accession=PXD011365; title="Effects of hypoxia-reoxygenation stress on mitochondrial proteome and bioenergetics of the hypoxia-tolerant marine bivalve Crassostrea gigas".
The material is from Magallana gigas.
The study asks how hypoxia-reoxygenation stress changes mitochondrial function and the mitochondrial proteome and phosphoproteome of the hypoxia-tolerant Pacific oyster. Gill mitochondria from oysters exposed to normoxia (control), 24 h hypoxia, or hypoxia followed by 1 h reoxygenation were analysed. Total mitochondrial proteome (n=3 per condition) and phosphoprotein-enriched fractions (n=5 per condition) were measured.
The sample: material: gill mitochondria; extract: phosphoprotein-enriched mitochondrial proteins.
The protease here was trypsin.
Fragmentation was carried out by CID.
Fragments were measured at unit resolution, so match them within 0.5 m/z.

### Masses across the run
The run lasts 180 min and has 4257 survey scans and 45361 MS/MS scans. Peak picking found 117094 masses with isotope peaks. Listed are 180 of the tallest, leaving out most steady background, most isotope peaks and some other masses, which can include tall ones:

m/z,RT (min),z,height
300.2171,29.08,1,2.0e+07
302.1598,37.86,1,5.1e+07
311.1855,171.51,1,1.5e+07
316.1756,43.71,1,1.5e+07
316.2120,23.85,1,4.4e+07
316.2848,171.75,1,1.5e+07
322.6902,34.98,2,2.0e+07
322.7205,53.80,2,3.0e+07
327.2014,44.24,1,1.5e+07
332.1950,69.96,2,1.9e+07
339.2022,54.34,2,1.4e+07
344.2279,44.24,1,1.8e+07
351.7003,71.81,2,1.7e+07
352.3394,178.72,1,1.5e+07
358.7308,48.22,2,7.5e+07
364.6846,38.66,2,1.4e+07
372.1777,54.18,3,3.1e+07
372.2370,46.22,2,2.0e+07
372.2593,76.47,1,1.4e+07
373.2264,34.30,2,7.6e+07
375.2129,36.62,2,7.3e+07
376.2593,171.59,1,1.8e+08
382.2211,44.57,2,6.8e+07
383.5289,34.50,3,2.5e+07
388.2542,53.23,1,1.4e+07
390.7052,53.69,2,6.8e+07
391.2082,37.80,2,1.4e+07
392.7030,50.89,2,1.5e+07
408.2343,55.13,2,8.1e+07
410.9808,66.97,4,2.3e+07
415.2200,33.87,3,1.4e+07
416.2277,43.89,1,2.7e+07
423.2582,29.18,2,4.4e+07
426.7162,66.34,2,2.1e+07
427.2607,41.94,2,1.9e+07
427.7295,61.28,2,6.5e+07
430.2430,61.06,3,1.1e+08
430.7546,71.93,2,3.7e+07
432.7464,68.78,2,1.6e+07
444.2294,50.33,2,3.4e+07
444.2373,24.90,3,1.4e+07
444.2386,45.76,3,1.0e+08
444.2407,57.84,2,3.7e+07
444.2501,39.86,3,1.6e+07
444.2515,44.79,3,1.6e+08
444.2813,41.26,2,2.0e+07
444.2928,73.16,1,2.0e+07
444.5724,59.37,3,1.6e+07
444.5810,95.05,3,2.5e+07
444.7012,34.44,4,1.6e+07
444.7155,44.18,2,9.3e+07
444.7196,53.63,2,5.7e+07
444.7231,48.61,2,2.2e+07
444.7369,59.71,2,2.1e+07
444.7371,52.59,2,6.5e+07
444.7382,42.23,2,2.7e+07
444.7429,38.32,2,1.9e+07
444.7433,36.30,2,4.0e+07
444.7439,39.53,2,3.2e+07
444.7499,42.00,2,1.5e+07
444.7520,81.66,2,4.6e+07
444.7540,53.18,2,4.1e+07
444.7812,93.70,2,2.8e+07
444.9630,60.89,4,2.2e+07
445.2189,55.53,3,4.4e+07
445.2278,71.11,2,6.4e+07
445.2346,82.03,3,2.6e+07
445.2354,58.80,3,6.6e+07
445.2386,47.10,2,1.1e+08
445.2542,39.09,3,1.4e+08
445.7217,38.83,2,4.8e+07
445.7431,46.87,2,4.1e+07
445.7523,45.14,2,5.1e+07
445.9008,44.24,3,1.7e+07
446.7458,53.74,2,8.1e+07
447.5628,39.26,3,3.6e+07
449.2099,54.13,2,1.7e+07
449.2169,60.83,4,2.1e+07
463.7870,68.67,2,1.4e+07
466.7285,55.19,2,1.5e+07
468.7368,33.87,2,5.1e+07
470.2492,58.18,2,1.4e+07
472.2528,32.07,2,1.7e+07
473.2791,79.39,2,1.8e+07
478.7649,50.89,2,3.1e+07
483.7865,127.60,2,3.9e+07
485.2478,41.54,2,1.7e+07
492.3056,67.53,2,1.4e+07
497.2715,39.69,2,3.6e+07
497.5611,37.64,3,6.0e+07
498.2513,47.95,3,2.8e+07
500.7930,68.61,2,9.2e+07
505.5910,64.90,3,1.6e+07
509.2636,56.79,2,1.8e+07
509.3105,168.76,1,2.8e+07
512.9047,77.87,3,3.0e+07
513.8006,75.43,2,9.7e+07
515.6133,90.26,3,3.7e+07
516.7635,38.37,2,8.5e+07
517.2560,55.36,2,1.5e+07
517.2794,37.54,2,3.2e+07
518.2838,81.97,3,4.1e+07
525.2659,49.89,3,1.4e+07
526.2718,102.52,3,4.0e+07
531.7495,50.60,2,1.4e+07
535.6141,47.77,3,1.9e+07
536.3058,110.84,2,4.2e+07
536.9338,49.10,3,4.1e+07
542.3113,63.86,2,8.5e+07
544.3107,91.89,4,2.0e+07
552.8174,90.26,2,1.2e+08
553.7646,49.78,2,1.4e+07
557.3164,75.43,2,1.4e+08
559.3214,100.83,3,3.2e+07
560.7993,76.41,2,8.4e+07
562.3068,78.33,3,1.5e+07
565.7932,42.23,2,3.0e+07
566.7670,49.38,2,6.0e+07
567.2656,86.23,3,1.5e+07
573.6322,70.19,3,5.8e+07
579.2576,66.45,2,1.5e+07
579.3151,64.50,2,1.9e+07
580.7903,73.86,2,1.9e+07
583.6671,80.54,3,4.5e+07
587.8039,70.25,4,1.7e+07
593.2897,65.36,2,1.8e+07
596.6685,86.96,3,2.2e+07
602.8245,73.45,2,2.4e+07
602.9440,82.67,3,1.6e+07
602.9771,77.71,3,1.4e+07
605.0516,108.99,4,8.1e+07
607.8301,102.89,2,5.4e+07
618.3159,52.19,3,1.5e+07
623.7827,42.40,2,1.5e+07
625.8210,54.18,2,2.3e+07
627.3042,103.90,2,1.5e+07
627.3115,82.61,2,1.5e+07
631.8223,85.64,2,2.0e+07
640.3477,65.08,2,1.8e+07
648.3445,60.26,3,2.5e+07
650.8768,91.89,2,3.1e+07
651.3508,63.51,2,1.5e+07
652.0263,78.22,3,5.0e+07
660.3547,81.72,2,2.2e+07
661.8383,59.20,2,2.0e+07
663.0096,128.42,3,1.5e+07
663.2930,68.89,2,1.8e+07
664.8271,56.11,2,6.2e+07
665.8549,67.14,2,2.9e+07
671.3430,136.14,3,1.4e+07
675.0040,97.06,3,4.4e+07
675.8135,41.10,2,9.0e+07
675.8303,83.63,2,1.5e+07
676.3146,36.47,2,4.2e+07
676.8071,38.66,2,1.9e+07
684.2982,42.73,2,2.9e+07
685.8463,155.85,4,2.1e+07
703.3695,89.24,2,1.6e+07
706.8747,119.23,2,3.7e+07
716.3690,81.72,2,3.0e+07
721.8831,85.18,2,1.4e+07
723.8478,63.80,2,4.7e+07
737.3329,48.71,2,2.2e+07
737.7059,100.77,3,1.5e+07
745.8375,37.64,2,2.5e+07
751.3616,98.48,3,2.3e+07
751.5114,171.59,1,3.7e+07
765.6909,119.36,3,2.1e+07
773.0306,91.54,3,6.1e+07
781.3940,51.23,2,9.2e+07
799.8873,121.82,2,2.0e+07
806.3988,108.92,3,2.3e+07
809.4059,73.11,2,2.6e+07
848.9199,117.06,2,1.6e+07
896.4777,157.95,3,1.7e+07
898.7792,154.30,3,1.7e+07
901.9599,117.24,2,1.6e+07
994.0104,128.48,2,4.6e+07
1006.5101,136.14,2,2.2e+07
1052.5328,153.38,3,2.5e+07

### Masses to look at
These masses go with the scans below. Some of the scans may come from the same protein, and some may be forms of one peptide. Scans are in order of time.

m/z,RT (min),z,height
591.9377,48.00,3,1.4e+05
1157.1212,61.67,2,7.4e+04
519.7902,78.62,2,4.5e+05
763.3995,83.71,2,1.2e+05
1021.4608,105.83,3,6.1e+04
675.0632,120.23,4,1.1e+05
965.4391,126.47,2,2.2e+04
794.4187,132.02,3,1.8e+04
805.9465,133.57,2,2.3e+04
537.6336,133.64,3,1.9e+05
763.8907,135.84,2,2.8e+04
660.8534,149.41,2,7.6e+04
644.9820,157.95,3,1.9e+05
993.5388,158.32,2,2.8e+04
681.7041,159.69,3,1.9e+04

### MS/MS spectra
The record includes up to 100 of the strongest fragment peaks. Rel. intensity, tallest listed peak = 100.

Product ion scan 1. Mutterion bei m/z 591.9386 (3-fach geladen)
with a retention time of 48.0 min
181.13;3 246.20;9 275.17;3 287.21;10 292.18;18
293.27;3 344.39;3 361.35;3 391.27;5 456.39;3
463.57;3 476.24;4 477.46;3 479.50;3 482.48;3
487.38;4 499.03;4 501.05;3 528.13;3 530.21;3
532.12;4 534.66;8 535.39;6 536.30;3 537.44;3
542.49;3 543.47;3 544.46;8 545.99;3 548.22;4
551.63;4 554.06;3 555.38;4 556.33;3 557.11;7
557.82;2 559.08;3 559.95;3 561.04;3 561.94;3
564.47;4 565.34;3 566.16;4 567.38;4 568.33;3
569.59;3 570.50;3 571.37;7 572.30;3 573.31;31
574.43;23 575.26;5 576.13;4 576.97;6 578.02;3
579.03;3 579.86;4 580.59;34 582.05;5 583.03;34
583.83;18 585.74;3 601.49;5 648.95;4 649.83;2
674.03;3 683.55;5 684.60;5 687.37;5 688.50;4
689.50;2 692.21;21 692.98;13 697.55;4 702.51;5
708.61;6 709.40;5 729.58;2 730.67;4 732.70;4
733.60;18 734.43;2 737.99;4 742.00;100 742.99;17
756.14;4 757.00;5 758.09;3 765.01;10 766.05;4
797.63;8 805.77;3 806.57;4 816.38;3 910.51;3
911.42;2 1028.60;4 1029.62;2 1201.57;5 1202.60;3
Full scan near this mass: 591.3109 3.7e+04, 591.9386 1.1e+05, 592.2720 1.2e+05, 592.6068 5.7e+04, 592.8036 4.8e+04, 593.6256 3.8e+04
Fragment annotation: 246.20 -> y2 +AR; 361.35 -> y3 +D; 476.24 -> y4 +N[Deamidated]; 573.31 -> y5 +P; 287.21 -> y5^2+; 687.37 -> y6 +N; 816.38 -> y7 +E; 692.21 -> y12^2+; 742.00 -> y13^2+ +V; 292.18 -> b2 +YQ; 391.27 -> b3 +V; 1201.57 -> b10; 765.01 -> b13^2+ +PN[Deamidated]D; 1202.60 -> b10 13C
Top hit: YQVSIHETENPN[Deamidated]DAR [98%]

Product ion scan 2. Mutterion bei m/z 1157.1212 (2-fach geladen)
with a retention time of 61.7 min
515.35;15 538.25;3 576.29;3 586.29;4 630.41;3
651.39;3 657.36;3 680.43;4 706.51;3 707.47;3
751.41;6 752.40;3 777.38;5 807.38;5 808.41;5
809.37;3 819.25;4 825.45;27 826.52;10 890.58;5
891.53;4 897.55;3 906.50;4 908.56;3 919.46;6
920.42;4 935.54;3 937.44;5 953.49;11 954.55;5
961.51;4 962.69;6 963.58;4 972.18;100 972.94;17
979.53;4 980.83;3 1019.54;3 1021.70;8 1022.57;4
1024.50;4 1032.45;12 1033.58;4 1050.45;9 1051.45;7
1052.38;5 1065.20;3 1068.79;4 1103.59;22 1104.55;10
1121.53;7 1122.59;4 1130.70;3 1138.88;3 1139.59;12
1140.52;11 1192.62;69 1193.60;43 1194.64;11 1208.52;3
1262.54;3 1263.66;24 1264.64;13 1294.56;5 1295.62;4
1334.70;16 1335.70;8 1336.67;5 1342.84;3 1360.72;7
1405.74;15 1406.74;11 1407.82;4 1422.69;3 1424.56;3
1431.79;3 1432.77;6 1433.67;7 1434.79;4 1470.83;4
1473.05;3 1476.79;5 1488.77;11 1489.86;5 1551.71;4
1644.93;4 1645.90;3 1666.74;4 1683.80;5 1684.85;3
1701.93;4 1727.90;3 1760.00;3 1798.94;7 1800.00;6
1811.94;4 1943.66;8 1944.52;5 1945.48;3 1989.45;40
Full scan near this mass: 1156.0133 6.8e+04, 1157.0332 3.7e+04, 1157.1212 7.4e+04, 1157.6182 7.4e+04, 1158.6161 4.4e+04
Fragment annotation: 515.35 -> y5; 586.29 -> y6 +A; 657.36 -> y7 +A; 825.45 -> y9 +PA; 953.49 -> y11 +GA; 1024.50 -> y12 +A; 1192.62 -> y14 +PA; 1263.66 -> y15 +A; 1334.70 -> y16 +A; 1405.74 -> y17 +A; 1476.79 -> y18 +A; 1644.93 -> y20 +PA; 1701.93 -> y21 +G; 972.18 -> y24^2+ +PSG; 908.56 -> b11; 979.53 -> b12 +A; 1050.45 -> b13 +A; 1121.53 -> b14 +A; 1360.72 -> b17 +PAA; 1488.77 -> b19 +GA; 1727.90 -> b22 +PAA; 1798.94 -> b23 +A; 807.38 -> y9-H2O; 808.41 -> y9-NH3; 935.54 -> y11-H2O; 1683.80 -> y21-H2O; 651.39 -> b8-H2O; 890.58 -> b11-H2O; 961.51 -> b12-H2O; 1032.45 -> b13-H2O; 1103.59 -> b14-H2O; 1470.83 -> b19-H2O; 826.52 -> y9 13C; 954.55 -> y11 13C; 1033.58 -> b13-H2O 13C; 1051.45 -> b13 13C; 1104.55 -> b14-H2O 13C; 1122.59 -> b14 13C; 1193.60 -> y14 13C; 1264.64 -> y15 13C; 1335.70 -> y16 13C; 1406.74 -> y17 13C; 1489.86 -> b19 13C; 1645.90 -> y20 13C; 1800.00 -> b23 13C
Top hit: LASVPSGGPAAAAAPAAGAPAAAPAEAK [90%]

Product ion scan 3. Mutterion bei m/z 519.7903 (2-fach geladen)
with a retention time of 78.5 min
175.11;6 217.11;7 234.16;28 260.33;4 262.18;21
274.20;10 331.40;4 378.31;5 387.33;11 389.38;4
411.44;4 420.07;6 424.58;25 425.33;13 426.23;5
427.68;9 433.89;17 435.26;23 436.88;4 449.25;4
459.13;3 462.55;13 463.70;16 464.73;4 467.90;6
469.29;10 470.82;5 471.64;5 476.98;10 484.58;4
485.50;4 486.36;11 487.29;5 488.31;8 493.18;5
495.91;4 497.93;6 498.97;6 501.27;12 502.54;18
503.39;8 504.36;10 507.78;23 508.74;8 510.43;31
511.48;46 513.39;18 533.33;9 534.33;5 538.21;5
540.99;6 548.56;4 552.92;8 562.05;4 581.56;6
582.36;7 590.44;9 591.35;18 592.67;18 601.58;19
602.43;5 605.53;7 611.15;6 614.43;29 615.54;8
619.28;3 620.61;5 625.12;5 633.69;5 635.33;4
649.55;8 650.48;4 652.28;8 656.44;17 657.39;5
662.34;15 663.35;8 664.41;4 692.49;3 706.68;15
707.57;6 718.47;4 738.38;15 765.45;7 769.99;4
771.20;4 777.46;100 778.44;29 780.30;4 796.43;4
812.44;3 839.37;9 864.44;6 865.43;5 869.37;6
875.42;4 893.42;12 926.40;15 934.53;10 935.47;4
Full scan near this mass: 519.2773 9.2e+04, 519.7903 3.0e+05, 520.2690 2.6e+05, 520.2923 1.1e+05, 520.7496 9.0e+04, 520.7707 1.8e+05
Fragment annotation: 175.11 -> y1 +R; 274.20 -> y2 +V; 387.33 -> y3 +I; 486.36 -> y4 +V; 614.43 -> y5 +Q; 777.46 -> y6 +Y; 262.18 -> b2 +NF; 425.33 -> b3 +Y; 652.28 -> b5 +QV; 765.45 -> b6 +I; 864.44 -> b7 +V; 635.33 -> b5-NH3; 234.16 -> a2; 510.43 -> prec-H2O^2+; 426.23 -> b3 13C; 487.29 -> y4 13C; 615.54 -> y5 13C; 778.44 -> y6 13C
Top hit: NFYQVIVR [99%]

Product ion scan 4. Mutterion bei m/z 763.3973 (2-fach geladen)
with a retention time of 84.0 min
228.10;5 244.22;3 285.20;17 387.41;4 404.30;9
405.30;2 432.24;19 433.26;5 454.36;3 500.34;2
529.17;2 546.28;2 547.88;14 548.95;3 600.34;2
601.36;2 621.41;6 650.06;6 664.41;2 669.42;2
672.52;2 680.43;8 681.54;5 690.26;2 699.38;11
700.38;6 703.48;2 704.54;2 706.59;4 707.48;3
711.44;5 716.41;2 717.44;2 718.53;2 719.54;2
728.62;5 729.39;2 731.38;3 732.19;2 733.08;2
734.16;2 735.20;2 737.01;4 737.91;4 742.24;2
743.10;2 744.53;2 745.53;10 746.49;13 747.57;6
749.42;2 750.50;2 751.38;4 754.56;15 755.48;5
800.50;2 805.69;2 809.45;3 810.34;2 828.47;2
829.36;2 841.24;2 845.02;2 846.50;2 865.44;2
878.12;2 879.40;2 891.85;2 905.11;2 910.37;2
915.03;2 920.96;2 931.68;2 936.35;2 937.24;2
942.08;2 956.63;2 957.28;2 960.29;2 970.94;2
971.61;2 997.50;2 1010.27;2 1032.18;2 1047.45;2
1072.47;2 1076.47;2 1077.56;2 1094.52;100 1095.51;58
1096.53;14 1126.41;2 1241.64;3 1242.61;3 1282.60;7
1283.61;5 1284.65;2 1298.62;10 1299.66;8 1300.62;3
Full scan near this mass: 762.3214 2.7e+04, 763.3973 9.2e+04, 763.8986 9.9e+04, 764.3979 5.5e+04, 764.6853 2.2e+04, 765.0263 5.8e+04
Fragment annotation: 244.22 -> y2 +PK; 454.36 -> y4 +PI; 680.43 -> y6 +PE; 809.45 -> y7 +E; 910.37 -> y8 +T; 1094.52 -> y10 +PS; 547.88 -> y10^2+; 1241.64 -> y11 +F; 621.41 -> y11^2+; 1298.62 -> y12 +G; 228.10 -> b2 +NL; 285.20 -> b3 +G; 432.24 -> b4 +F; 717.44 -> b7 +PST; 1072.47 -> b10 +EPE; 1282.60 -> b12 +PI; 699.38 -> b7-H2O; 829.36 -> b8-NH3; 404.30 -> a4; 754.56 -> prec-H2O^2+; 433.26 -> b4 13C; 1095.51 -> y10 13C; 1242.61 -> y11 13C; 1283.61 -> b12 13C; 1299.66 -> y12 13C
Top hit: NLGFPSTEPEPIPK [99%]

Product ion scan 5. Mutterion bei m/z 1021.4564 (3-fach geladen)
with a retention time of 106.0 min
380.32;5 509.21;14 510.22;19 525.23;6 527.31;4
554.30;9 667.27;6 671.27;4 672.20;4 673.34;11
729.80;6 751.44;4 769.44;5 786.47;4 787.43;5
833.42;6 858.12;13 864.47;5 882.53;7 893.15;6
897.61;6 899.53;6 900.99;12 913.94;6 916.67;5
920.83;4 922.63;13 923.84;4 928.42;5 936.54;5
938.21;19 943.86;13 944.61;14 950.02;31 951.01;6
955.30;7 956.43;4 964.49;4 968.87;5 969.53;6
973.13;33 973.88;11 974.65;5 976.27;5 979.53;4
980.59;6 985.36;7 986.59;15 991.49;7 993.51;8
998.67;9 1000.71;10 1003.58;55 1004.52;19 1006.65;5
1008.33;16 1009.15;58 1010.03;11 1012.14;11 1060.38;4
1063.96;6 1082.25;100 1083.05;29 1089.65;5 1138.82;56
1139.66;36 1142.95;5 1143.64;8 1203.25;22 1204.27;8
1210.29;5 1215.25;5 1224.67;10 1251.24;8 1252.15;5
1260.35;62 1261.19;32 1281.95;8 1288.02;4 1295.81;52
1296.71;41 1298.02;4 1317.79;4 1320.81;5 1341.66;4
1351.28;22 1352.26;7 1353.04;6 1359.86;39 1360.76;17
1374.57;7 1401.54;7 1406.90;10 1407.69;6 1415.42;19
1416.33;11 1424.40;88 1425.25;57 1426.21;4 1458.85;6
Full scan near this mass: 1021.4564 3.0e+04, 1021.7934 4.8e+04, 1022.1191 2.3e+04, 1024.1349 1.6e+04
Fragment annotation: 897.61 -> y8; 1341.66 -> y12; 858.12 -> y15^2+ +EED; 922.63 -> y16^2+ +E; 973.13 -> y17^2+ +T; 1082.25 -> y19^2+ +FA; 1138.82 -> y20^2+ +L; 1203.25 -> y21^2+ +E; 1260.35 -> y22^2+ +N; 1295.81 -> y23^2+ +A; 1359.86 -> y24^2+ +Q; 1424.40 -> y25^2+ +E; 950.02 -> y25^3+; 786.47 -> b7; 899.53 -> b8 +L; 525.23 -> b5-H2O; 1008.33 -> y18^2+ or y9-H2O
Top hit: TIEQANELFATEEEDDAEESATTKFDK at M+1 [45%] or TIEQAN[Deamidated]ELFATEEEDDAEESATTKFDK [25%]
Either deamidation, or the instrument picked a heavier isotope.

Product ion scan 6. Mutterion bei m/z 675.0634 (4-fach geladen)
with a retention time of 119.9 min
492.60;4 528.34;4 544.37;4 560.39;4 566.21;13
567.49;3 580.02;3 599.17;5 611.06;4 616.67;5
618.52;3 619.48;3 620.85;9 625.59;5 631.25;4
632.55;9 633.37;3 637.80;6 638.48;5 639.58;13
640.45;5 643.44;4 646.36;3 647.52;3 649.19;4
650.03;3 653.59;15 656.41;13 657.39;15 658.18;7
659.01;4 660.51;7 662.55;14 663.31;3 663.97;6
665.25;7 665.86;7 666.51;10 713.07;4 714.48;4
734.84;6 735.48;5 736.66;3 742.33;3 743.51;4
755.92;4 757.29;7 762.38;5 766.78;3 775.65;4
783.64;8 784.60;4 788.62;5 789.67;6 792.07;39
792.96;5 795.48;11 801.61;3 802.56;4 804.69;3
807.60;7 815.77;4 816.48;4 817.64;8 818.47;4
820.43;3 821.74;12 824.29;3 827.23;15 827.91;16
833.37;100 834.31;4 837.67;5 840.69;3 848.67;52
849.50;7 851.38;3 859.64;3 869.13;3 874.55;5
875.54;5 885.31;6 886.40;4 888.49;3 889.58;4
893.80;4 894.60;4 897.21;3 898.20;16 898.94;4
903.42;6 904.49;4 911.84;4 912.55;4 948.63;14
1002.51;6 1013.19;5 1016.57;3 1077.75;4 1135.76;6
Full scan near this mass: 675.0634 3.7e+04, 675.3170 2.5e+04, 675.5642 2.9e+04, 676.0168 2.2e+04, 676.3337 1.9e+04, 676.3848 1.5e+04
Fragment annotation: 657.39 -> y5; 653.59 -> y10^2+; 792.07 -> y12^2+ +NY; 848.67 -> y13^2+ +L; 566.21 -> y13^3+; 898.20 -> y14^2+ +V; 948.63 -> y15^2+ +T; 795.48 -> y19^3+; 833.37 -> y20^3+ +N; 903.42 -> b8; 1002.51 -> b9 +V; 827.91 -> b14^2+; 904.49 -> b8 13C
Top hit: SLNNDEETVLNYFDEKEFHPEK [99%]

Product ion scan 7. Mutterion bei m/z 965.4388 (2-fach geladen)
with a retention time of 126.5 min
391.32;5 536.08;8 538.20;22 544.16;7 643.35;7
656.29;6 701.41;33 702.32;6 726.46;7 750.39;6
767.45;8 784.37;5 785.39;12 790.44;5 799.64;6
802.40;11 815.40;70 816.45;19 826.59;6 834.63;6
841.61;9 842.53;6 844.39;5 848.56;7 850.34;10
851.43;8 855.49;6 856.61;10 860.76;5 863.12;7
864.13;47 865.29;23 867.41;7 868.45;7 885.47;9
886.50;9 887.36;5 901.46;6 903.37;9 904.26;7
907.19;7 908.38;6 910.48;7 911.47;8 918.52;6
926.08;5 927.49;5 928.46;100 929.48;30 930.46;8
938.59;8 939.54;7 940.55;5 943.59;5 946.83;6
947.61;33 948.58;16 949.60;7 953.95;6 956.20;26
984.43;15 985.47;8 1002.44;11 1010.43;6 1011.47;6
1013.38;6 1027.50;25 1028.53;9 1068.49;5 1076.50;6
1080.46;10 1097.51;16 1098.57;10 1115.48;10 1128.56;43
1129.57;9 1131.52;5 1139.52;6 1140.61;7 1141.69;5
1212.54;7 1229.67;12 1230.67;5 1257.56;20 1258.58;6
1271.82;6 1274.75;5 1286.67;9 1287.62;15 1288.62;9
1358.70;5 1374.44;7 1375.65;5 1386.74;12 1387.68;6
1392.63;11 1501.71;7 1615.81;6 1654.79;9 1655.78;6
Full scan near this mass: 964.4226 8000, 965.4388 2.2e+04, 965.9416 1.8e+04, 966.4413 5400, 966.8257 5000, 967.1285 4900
Fragment annotation: 391.32 -> y3 +DEK; 538.20 -> y4 +F; 701.41 -> y5 +Y; 815.40 -> y6 +N; 928.46 -> y7 +L; 1027.50 -> y8 +V; 1128.56 -> y9 +T; 1257.56 -> y10 +E; 1386.74 -> y11 +E; 1501.71 -> y12 +D; 1615.81 -> y13 +N; 544.16 -> b5; 802.40 -> b7 +EE; 903.37 -> b8 +T; 1002.44 -> b9 +V; 1115.48 -> b10 +L; 1229.67 -> b11 +N; 1392.63 -> b12 +Y; 1654.79 -> b14 +FD; 910.48 -> y7-H2O; 911.47 -> y7-NH3; 1010.43 -> y8-NH3; 856.61 -> y14-H2O^2+; 656.29 -> b6-NH3; 784.37 -> b7-H2O; 785.39 -> b7-NH3; 984.43 -> b9-H2O; 1097.51 -> b10-H2O; 1212.54 -> b11-NH3; 702.32 -> y5 13C; 816.45 -> y6 13C; 929.48 -> y7 13C; 985.47 -> b9-H2O 13C; 1028.53 -> y8 13C; 1098.57 -> b10-H2O 13C; 1129.57 -> y9 13C; 1230.67 -> b11 13C; 1258.58 -> y10 13C; 1387.68 -> y11 13C; 1655.78 -> b14 13C
Top hit: SLNNDEETVLNYFDEK [99%]

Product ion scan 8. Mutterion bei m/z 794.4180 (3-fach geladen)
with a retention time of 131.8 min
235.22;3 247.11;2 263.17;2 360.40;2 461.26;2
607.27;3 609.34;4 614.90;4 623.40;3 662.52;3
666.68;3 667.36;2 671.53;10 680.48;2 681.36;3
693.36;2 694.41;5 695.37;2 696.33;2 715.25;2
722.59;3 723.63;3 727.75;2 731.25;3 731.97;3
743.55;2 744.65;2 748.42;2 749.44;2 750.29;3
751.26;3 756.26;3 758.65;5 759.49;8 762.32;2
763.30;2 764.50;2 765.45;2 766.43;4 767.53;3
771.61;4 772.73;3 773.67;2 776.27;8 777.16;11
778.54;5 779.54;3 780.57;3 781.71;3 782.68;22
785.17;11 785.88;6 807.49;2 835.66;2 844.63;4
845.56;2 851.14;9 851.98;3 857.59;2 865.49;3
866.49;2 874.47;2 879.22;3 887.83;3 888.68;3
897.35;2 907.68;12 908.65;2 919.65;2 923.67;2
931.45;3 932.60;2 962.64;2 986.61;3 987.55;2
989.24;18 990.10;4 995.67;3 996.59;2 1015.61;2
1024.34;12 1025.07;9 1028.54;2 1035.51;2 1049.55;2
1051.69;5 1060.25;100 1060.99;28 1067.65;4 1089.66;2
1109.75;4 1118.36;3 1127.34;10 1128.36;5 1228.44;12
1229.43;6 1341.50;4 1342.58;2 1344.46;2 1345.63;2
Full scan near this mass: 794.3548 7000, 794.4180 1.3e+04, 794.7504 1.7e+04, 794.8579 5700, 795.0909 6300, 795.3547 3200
Fragment annotation: 776.27 -> y7; 623.40 -> y12^2+; 851.14 -> y17^2+; 907.68 -> y18^2+ +L; 989.24 -> y19^2+ +Y; 1024.34 -> y20^2+ +A; 1060.25 -> y21^2+ +A; 263.17 -> b2 +YV; 681.36 -> b6; 865.49 -> b8 +LA; 1049.55 -> b10 +AL; 671.53 -> y6-H2O; 1228.44 -> y12-NH3; 235.22 -> a2; 1229.43 -> y12-NH3 13C
Top hit: YVAAYLLAALSGNNSPSADDLKK [99%]

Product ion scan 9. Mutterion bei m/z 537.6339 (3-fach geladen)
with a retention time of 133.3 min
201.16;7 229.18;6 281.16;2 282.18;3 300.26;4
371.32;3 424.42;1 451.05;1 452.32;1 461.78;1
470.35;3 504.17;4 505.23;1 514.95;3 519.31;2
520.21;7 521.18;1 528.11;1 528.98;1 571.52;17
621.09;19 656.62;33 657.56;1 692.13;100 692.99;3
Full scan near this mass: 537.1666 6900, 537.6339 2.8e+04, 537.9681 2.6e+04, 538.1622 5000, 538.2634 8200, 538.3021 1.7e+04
Fragment annotation: 514.95 -> y9^2+; 571.52 -> y10^2+ +I; 621.09 -> y11^2+ +V; 656.62 -> y12^2+ +A; 692.13 -> y13^2+ +A; 229.18 -> b2 +DL; 300.26 -> b3 +A; 371.32 -> b4 +A; 282.18 -> b3-H2O; 201.16 -> a2
Top hit: DLAAVIQNIADSRPK [90%]

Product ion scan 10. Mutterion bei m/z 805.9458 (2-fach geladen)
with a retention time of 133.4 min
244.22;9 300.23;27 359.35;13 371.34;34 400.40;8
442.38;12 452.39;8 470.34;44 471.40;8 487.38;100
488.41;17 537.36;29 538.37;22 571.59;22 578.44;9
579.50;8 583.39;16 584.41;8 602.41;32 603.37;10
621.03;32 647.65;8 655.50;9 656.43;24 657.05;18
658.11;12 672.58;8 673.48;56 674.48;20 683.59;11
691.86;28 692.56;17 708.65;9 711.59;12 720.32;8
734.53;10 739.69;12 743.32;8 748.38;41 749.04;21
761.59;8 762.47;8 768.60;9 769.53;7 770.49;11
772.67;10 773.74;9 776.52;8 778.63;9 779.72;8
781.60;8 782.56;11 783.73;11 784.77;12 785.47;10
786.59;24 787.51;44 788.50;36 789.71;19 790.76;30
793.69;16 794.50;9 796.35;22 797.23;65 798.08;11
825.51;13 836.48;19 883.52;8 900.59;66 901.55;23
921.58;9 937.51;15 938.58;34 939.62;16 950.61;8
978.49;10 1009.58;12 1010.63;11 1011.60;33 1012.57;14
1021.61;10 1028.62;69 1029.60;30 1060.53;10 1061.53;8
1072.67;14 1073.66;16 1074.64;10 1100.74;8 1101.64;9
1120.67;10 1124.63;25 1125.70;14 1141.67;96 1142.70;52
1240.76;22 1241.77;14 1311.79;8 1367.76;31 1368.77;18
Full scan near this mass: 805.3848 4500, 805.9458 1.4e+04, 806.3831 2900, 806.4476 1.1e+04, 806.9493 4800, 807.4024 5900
Same neutral mass as scan 9, at another charge and at about the same time. Recurring here: scan 9's b3, b4, y10^2+ and y11^2+.
Fragment annotation: 244.22 -> y2 +PK; 400.40 -> y3 +R; 487.38 -> y4 +S; 602.41 -> y5 +D; 673.48 -> y6 +A; 786.59 -> y7 +I; 900.59 -> y8 +N; 1028.62 -> y9 +Q; 1141.67 -> y10 +I; 571.59 -> y10^2+; 1240.76 -> y11 +V; 621.03 -> y11^2+; 1311.79 -> y12 +A; 748.38 -> y14^2+ +LA; 300.23 -> b3 +DLA; 371.34 -> b4 +A; 470.34 -> b5 +V; 583.39 -> b6 +I; 711.59 -> b7 +Q; 825.51 -> b8 +N; 938.58 -> b9 +I; 1009.58 -> b10 +A; 1124.63 -> b11 +D; 1367.76 -> b13 +SR; 883.52 -> y8-NH3; 1011.60 -> y9-NH3; 647.65 -> y12-H2O^2+; 452.39 -> b5-H2O; 921.58 -> b9-NH3; 442.38 -> a5; 656.43 -> y6-NH3 or y12^2+; 797.23 -> prec-H2O^2+; 471.40 -> b5 13C; 488.41 -> y4 13C; 603.37 -> y5 13C; 674.48 -> y6 13C; 901.55 -> y8 13C; 939.62 -> b9 13C; 1012.57 -> y9-NH3 13C; 1029.60 -> y9 13C; 1125.70 -> b11 13C; 1142.70 -> y10 13C; 1241.77 -> y11 13C; 1368.77 -> b13 13C
Top hit: DLAAVIQNIADSRPK [99%]

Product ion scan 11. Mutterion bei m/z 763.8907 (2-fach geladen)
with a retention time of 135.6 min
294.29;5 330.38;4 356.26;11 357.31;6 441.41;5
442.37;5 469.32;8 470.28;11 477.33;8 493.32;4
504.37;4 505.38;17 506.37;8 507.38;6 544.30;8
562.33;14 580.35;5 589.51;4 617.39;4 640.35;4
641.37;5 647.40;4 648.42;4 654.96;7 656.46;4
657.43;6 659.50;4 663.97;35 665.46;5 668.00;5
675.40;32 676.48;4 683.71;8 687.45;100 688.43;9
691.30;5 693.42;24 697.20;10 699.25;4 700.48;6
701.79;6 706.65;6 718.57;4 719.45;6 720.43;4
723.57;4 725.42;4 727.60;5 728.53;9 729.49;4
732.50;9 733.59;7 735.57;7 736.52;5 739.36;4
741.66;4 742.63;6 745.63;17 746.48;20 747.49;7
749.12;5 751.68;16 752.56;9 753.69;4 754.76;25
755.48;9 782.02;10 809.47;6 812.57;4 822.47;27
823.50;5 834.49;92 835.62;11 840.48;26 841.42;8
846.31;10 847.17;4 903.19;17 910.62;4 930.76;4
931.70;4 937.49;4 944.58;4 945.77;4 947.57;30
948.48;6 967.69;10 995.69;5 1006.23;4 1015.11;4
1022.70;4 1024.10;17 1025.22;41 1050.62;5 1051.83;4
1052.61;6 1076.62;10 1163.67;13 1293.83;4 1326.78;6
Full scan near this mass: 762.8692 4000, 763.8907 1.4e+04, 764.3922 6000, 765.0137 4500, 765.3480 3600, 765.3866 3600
Fragment annotation: 477.33 -> y5; 687.45 -> y7 +PL; 834.49 -> y8 +F; 947.57 -> y9 +L; 1076.62 -> y10 +E; 1163.67 -> y11 +S; 1326.78 -> y12 +Y; 663.97 -> y12^2+; 580.35 -> b5; 693.42 -> b6 +L; 840.48 -> b7 +F; 937.49 -> b8 +P; 1050.62 -> b9 +L; 1293.83 -> b12 +GDA; 562.33 -> b5-H2O; 675.40 -> b6-H2O; 822.47 -> b7-H2O; 665.46 -> a6; 754.76 -> prec-H2O^2+; 676.48 -> b6-H2O 13C; 688.43 -> y7 13C; 823.50 -> b7-H2O 13C; 835.62 -> y8 13C; 841.42 -> b7 13C; 948.48 -> y9 13C
Top hit: SIYSELFPLGDASK [99%]

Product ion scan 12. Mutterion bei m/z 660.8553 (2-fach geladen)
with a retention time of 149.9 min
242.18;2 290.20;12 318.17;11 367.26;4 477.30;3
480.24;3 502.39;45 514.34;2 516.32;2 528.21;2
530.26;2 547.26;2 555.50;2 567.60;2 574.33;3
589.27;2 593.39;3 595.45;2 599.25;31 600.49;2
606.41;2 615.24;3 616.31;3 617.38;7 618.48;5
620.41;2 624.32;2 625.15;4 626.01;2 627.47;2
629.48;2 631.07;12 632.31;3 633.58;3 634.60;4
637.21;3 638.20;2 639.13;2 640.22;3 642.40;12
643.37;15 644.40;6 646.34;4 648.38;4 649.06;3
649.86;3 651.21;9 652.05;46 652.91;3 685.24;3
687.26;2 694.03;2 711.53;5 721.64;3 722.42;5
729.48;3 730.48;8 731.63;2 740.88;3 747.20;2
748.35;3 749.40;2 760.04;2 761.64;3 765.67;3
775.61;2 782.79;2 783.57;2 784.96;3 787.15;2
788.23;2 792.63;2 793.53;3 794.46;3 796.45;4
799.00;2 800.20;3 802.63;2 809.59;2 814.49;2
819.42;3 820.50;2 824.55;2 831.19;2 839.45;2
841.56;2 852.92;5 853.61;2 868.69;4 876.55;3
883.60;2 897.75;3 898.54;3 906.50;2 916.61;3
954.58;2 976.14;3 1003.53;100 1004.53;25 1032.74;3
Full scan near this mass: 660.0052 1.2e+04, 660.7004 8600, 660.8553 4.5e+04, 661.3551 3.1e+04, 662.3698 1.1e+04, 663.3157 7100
Fragment annotation: 367.26 -> y3 +YGK; 480.24 -> y4 +L; 593.39 -> y5 +I; 793.53 -> y7 +EA; 906.50 -> y8 +L; 1003.53 -> y9 +P; 502.39 -> y9^2+; 318.17 -> b2 +WM; 954.58 -> b8; 290.20 -> a2; 652.05 -> prec-H2O^2+; 1004.53 -> y9 13C
Top hit: WMPLEAILYGK [95%]

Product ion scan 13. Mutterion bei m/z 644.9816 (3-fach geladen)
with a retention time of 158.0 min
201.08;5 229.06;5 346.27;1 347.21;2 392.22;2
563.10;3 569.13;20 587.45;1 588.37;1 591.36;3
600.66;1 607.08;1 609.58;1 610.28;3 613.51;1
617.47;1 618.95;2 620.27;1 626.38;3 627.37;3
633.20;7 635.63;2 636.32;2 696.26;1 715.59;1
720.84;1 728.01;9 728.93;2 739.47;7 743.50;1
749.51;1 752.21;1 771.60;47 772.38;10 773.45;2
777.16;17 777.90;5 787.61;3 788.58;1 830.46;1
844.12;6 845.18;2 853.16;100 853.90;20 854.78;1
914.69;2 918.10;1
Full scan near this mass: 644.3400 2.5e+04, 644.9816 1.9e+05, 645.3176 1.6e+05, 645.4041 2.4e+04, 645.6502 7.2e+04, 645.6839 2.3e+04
Fragment annotation: 591.36 -> y9^2+; 728.01 -> y11^2+ +C[Carbamidomethyl]L; 771.60 -> y12^2+ +S; 853.16 -> y13^2+ +Y; 569.13 -> y13^3+; 229.06 -> b2 +DL; 201.08 -> a2
Top hit: DLYSC[Carbamidomethyl]LTQFFQVFHK [90%]

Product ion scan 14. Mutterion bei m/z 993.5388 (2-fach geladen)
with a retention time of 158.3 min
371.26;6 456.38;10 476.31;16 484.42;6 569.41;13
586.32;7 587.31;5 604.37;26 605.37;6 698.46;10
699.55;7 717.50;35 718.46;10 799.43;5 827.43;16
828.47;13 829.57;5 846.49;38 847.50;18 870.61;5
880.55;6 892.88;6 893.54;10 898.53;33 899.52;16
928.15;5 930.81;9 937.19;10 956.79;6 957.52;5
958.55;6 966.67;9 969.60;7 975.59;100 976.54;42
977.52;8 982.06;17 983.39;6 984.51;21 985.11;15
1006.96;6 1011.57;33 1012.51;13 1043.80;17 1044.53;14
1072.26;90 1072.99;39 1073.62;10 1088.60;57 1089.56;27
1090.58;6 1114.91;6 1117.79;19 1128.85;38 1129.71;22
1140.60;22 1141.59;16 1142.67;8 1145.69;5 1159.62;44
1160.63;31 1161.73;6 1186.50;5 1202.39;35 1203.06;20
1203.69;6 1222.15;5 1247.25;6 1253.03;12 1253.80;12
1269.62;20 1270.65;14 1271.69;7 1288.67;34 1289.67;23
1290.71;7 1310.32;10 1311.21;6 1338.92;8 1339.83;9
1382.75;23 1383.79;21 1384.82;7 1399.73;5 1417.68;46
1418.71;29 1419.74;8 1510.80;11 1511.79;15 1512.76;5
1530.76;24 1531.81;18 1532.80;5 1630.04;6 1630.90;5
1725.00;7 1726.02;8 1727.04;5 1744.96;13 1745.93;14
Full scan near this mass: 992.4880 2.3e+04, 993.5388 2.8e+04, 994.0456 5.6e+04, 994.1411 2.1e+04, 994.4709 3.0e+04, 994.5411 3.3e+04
Fragment annotation: 476.31 -> y4; 604.37 -> y5 +Q; 717.50 -> y6 +L; 846.49 -> y7 +E; 975.59 -> y8 +E; 1088.60 -> y9 +I; 1159.62 -> y10 +A; 1288.67 -> y11 +E; 1417.68 -> y12 +E; 1530.76 -> y13 +I; 1744.96 -> y15 +DV; 937.19 -> y16^2+ +K; 456.38 -> b4; 569.41 -> b5 +I; 698.46 -> b6 +E; 827.43 -> b7 +E; 898.53 -> b8 +A; 1011.57 -> b9 +I; 1140.60 -> b10 +E; 1269.62 -> b11 +E; 1382.75 -> b12 +L; 1510.80 -> b13 +Q; 1725.00 -> b15 +TL; 586.32 -> y5-H2O; 957.52 -> y8-H2O; 958.55 -> y8-NH3; 1399.73 -> y12-H2O; 880.55 -> b8-H2O; 799.43 -> a7; 984.51 -> prec-H2O^2+; 605.37 -> y5 13C; 718.46 -> y6 13C; 847.50 -> y7 13C; 899.52 -> b8 13C; 976.54 -> y8 13C; 1012.51 -> b9 13C; 1089.56 -> y9 13C; 1160.63 -> y10 13C; 1289.67 -> y11 13C; 1383.79 -> b12 13C; 1418.71 -> y12 13C; 1531.81 -> y13 13C; 1726.02 -> b15 13C; 1745.93 -> y15 13C
Top hit: IKDVIEEAIEELQTLSR [99%]

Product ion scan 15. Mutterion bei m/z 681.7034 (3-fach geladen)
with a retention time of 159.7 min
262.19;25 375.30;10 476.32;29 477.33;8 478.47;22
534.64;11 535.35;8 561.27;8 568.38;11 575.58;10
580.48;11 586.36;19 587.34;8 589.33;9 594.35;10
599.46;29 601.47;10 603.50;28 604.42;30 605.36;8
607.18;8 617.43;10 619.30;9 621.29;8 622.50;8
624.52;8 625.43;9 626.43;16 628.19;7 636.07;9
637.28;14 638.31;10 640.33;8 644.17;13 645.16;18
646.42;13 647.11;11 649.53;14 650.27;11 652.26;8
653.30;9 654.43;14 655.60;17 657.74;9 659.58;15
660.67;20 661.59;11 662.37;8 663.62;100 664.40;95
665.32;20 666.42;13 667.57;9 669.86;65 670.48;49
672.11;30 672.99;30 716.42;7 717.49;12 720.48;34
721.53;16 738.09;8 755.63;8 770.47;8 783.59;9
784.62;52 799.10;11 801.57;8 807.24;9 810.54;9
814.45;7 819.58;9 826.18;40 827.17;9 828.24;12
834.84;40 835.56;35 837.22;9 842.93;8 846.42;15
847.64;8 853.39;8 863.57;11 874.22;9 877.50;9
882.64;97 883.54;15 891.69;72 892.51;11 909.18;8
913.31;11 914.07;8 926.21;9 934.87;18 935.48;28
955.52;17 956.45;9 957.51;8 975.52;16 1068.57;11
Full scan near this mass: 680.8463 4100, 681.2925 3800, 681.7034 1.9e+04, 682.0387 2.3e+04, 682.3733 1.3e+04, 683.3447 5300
Fragment annotation: 262.19 -> y2 +SR; 375.30 -> y3 +L; 476.32 -> y4 +T; 604.42 -> y5 +Q; 717.49 -> y6 +L; 846.42 -> y7 +E; 975.52 -> y8 +E; 580.48 -> y10^2+ +AI; 645.16 -> y11^2+ +E; 626.43 -> b5; 755.63 -> b6 +E; 955.52 -> b8 +EA; 478.47 -> b8^2+; 1068.57 -> b9 +I; 599.46 -> b10^2+ +E; 663.62 -> b11^2+ +E; 720.48 -> b12^2+ +L; 784.62 -> b13^2+ +Q; 834.84 -> b14^2+ +T; 891.69 -> b15^2+ +L; 826.18 -> b14-H2O^2+; 882.64 -> b15-H2O^2+; 477.33 -> y4 13C; 605.36 -> y5 13C; 956.45 -> b8 13C
Top hit: IKD[Carbamidomethyl]VIEEAIEELQTLSR [40%] or IK[Carbamidomethyl]DVIEEAIEELQTLSR [25%] or IKDVIE[Carbamidomethyl]EAIEELQTLSR [5%]
These differ only in where the modification sits.

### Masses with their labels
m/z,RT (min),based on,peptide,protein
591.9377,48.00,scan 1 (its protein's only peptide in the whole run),YQVSIHETENPN[Deamidated]DAR,Sodium/potassium-transporting ATPase alpha chain (B3F730) (rests on one peptide)
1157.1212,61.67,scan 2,LASVPSGGPAAAAAPAAGAPAAAPAEAK,a variant or close relative of Large ribosomal subunit protein P2 (K1QVV8)
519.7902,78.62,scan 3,NFYQVIVR,Putative serine carboxypeptidase CPVL (K1Q7K0)
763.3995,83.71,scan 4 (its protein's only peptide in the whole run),NLGFPSTEPEPIPK,Uncharacterized protein (A0A8W8JFU7) (rests on one peptide)
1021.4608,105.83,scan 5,TIEQANELFATEEEDDAEESATTKFDK at M+1 (only a guess),"Putative adenylate kinase 7 (K1QJQ6), if the peptide is right"
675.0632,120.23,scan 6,SLNNDEETVLNYFDEKEFHPEK,Putative adenylate kinase 7 (K1QJQ6)
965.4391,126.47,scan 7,SLNNDEETVLNYFDEK,Putative adenylate kinase 7 (K1QJQ6)
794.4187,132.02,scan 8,YVAAYLLAALSGNNSPSADDLKK,Large ribosomal subunit protein P2 (K1QVV8)
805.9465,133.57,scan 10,DLAAVIQNIADSRPK,Putative adenylate kinase 7 (K1QJQ6)
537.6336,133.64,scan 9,DLAAVIQNIADSRPK,Putative adenylate kinase 7 (K1QJQ6)
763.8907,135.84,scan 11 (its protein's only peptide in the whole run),SIYSELFPLGDASK,EF-hand domain-containing protein (A0A8W8LZ19) (rests on one peptide)
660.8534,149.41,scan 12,WMPLEAILYGK,Tyrosine-protein kinase receptor (A0A8W8LQA2)
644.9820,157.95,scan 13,DLYSC[Carbamidomethyl]LTQFFQVFHK,Putative serine carboxypeptidase CPVL (K1Q7K0)
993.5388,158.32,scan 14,IKDVIEEAIEELQTLSR,Putative adenylate kinase 7 (K1QJQ6)
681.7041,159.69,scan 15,IKD[Carbamidomethyl]VIEEAIEELQTLSR (only a guess),"Putative adenylate kinase 7 (K1QJQ6), if the peptide is right"

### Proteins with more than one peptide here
- Scans 2 and 8: 2 peptides of Large ribosomal subunit protein P2 (CGI_10015200, K1QVV8, Magallana gigas) or of its close relatives.
- Scans 3 and 13: 2 peptides of Putative serine carboxypeptidase CPVL (CGI_10007785, K1Q7K0, Magallana gigas). These scans cover residues 187-201 and 476-483 of its 511 residues.
- Scans 6, 7, 9, 10 and 14: 4 peptides of Putative adenylate kinase 7 (CGI_10017168, K1QJQ6, Magallana gigas). These scans cover residues 246-260, 387-403 and 543-564 of its 704 residues. Scans 5 and 15 may belong here too.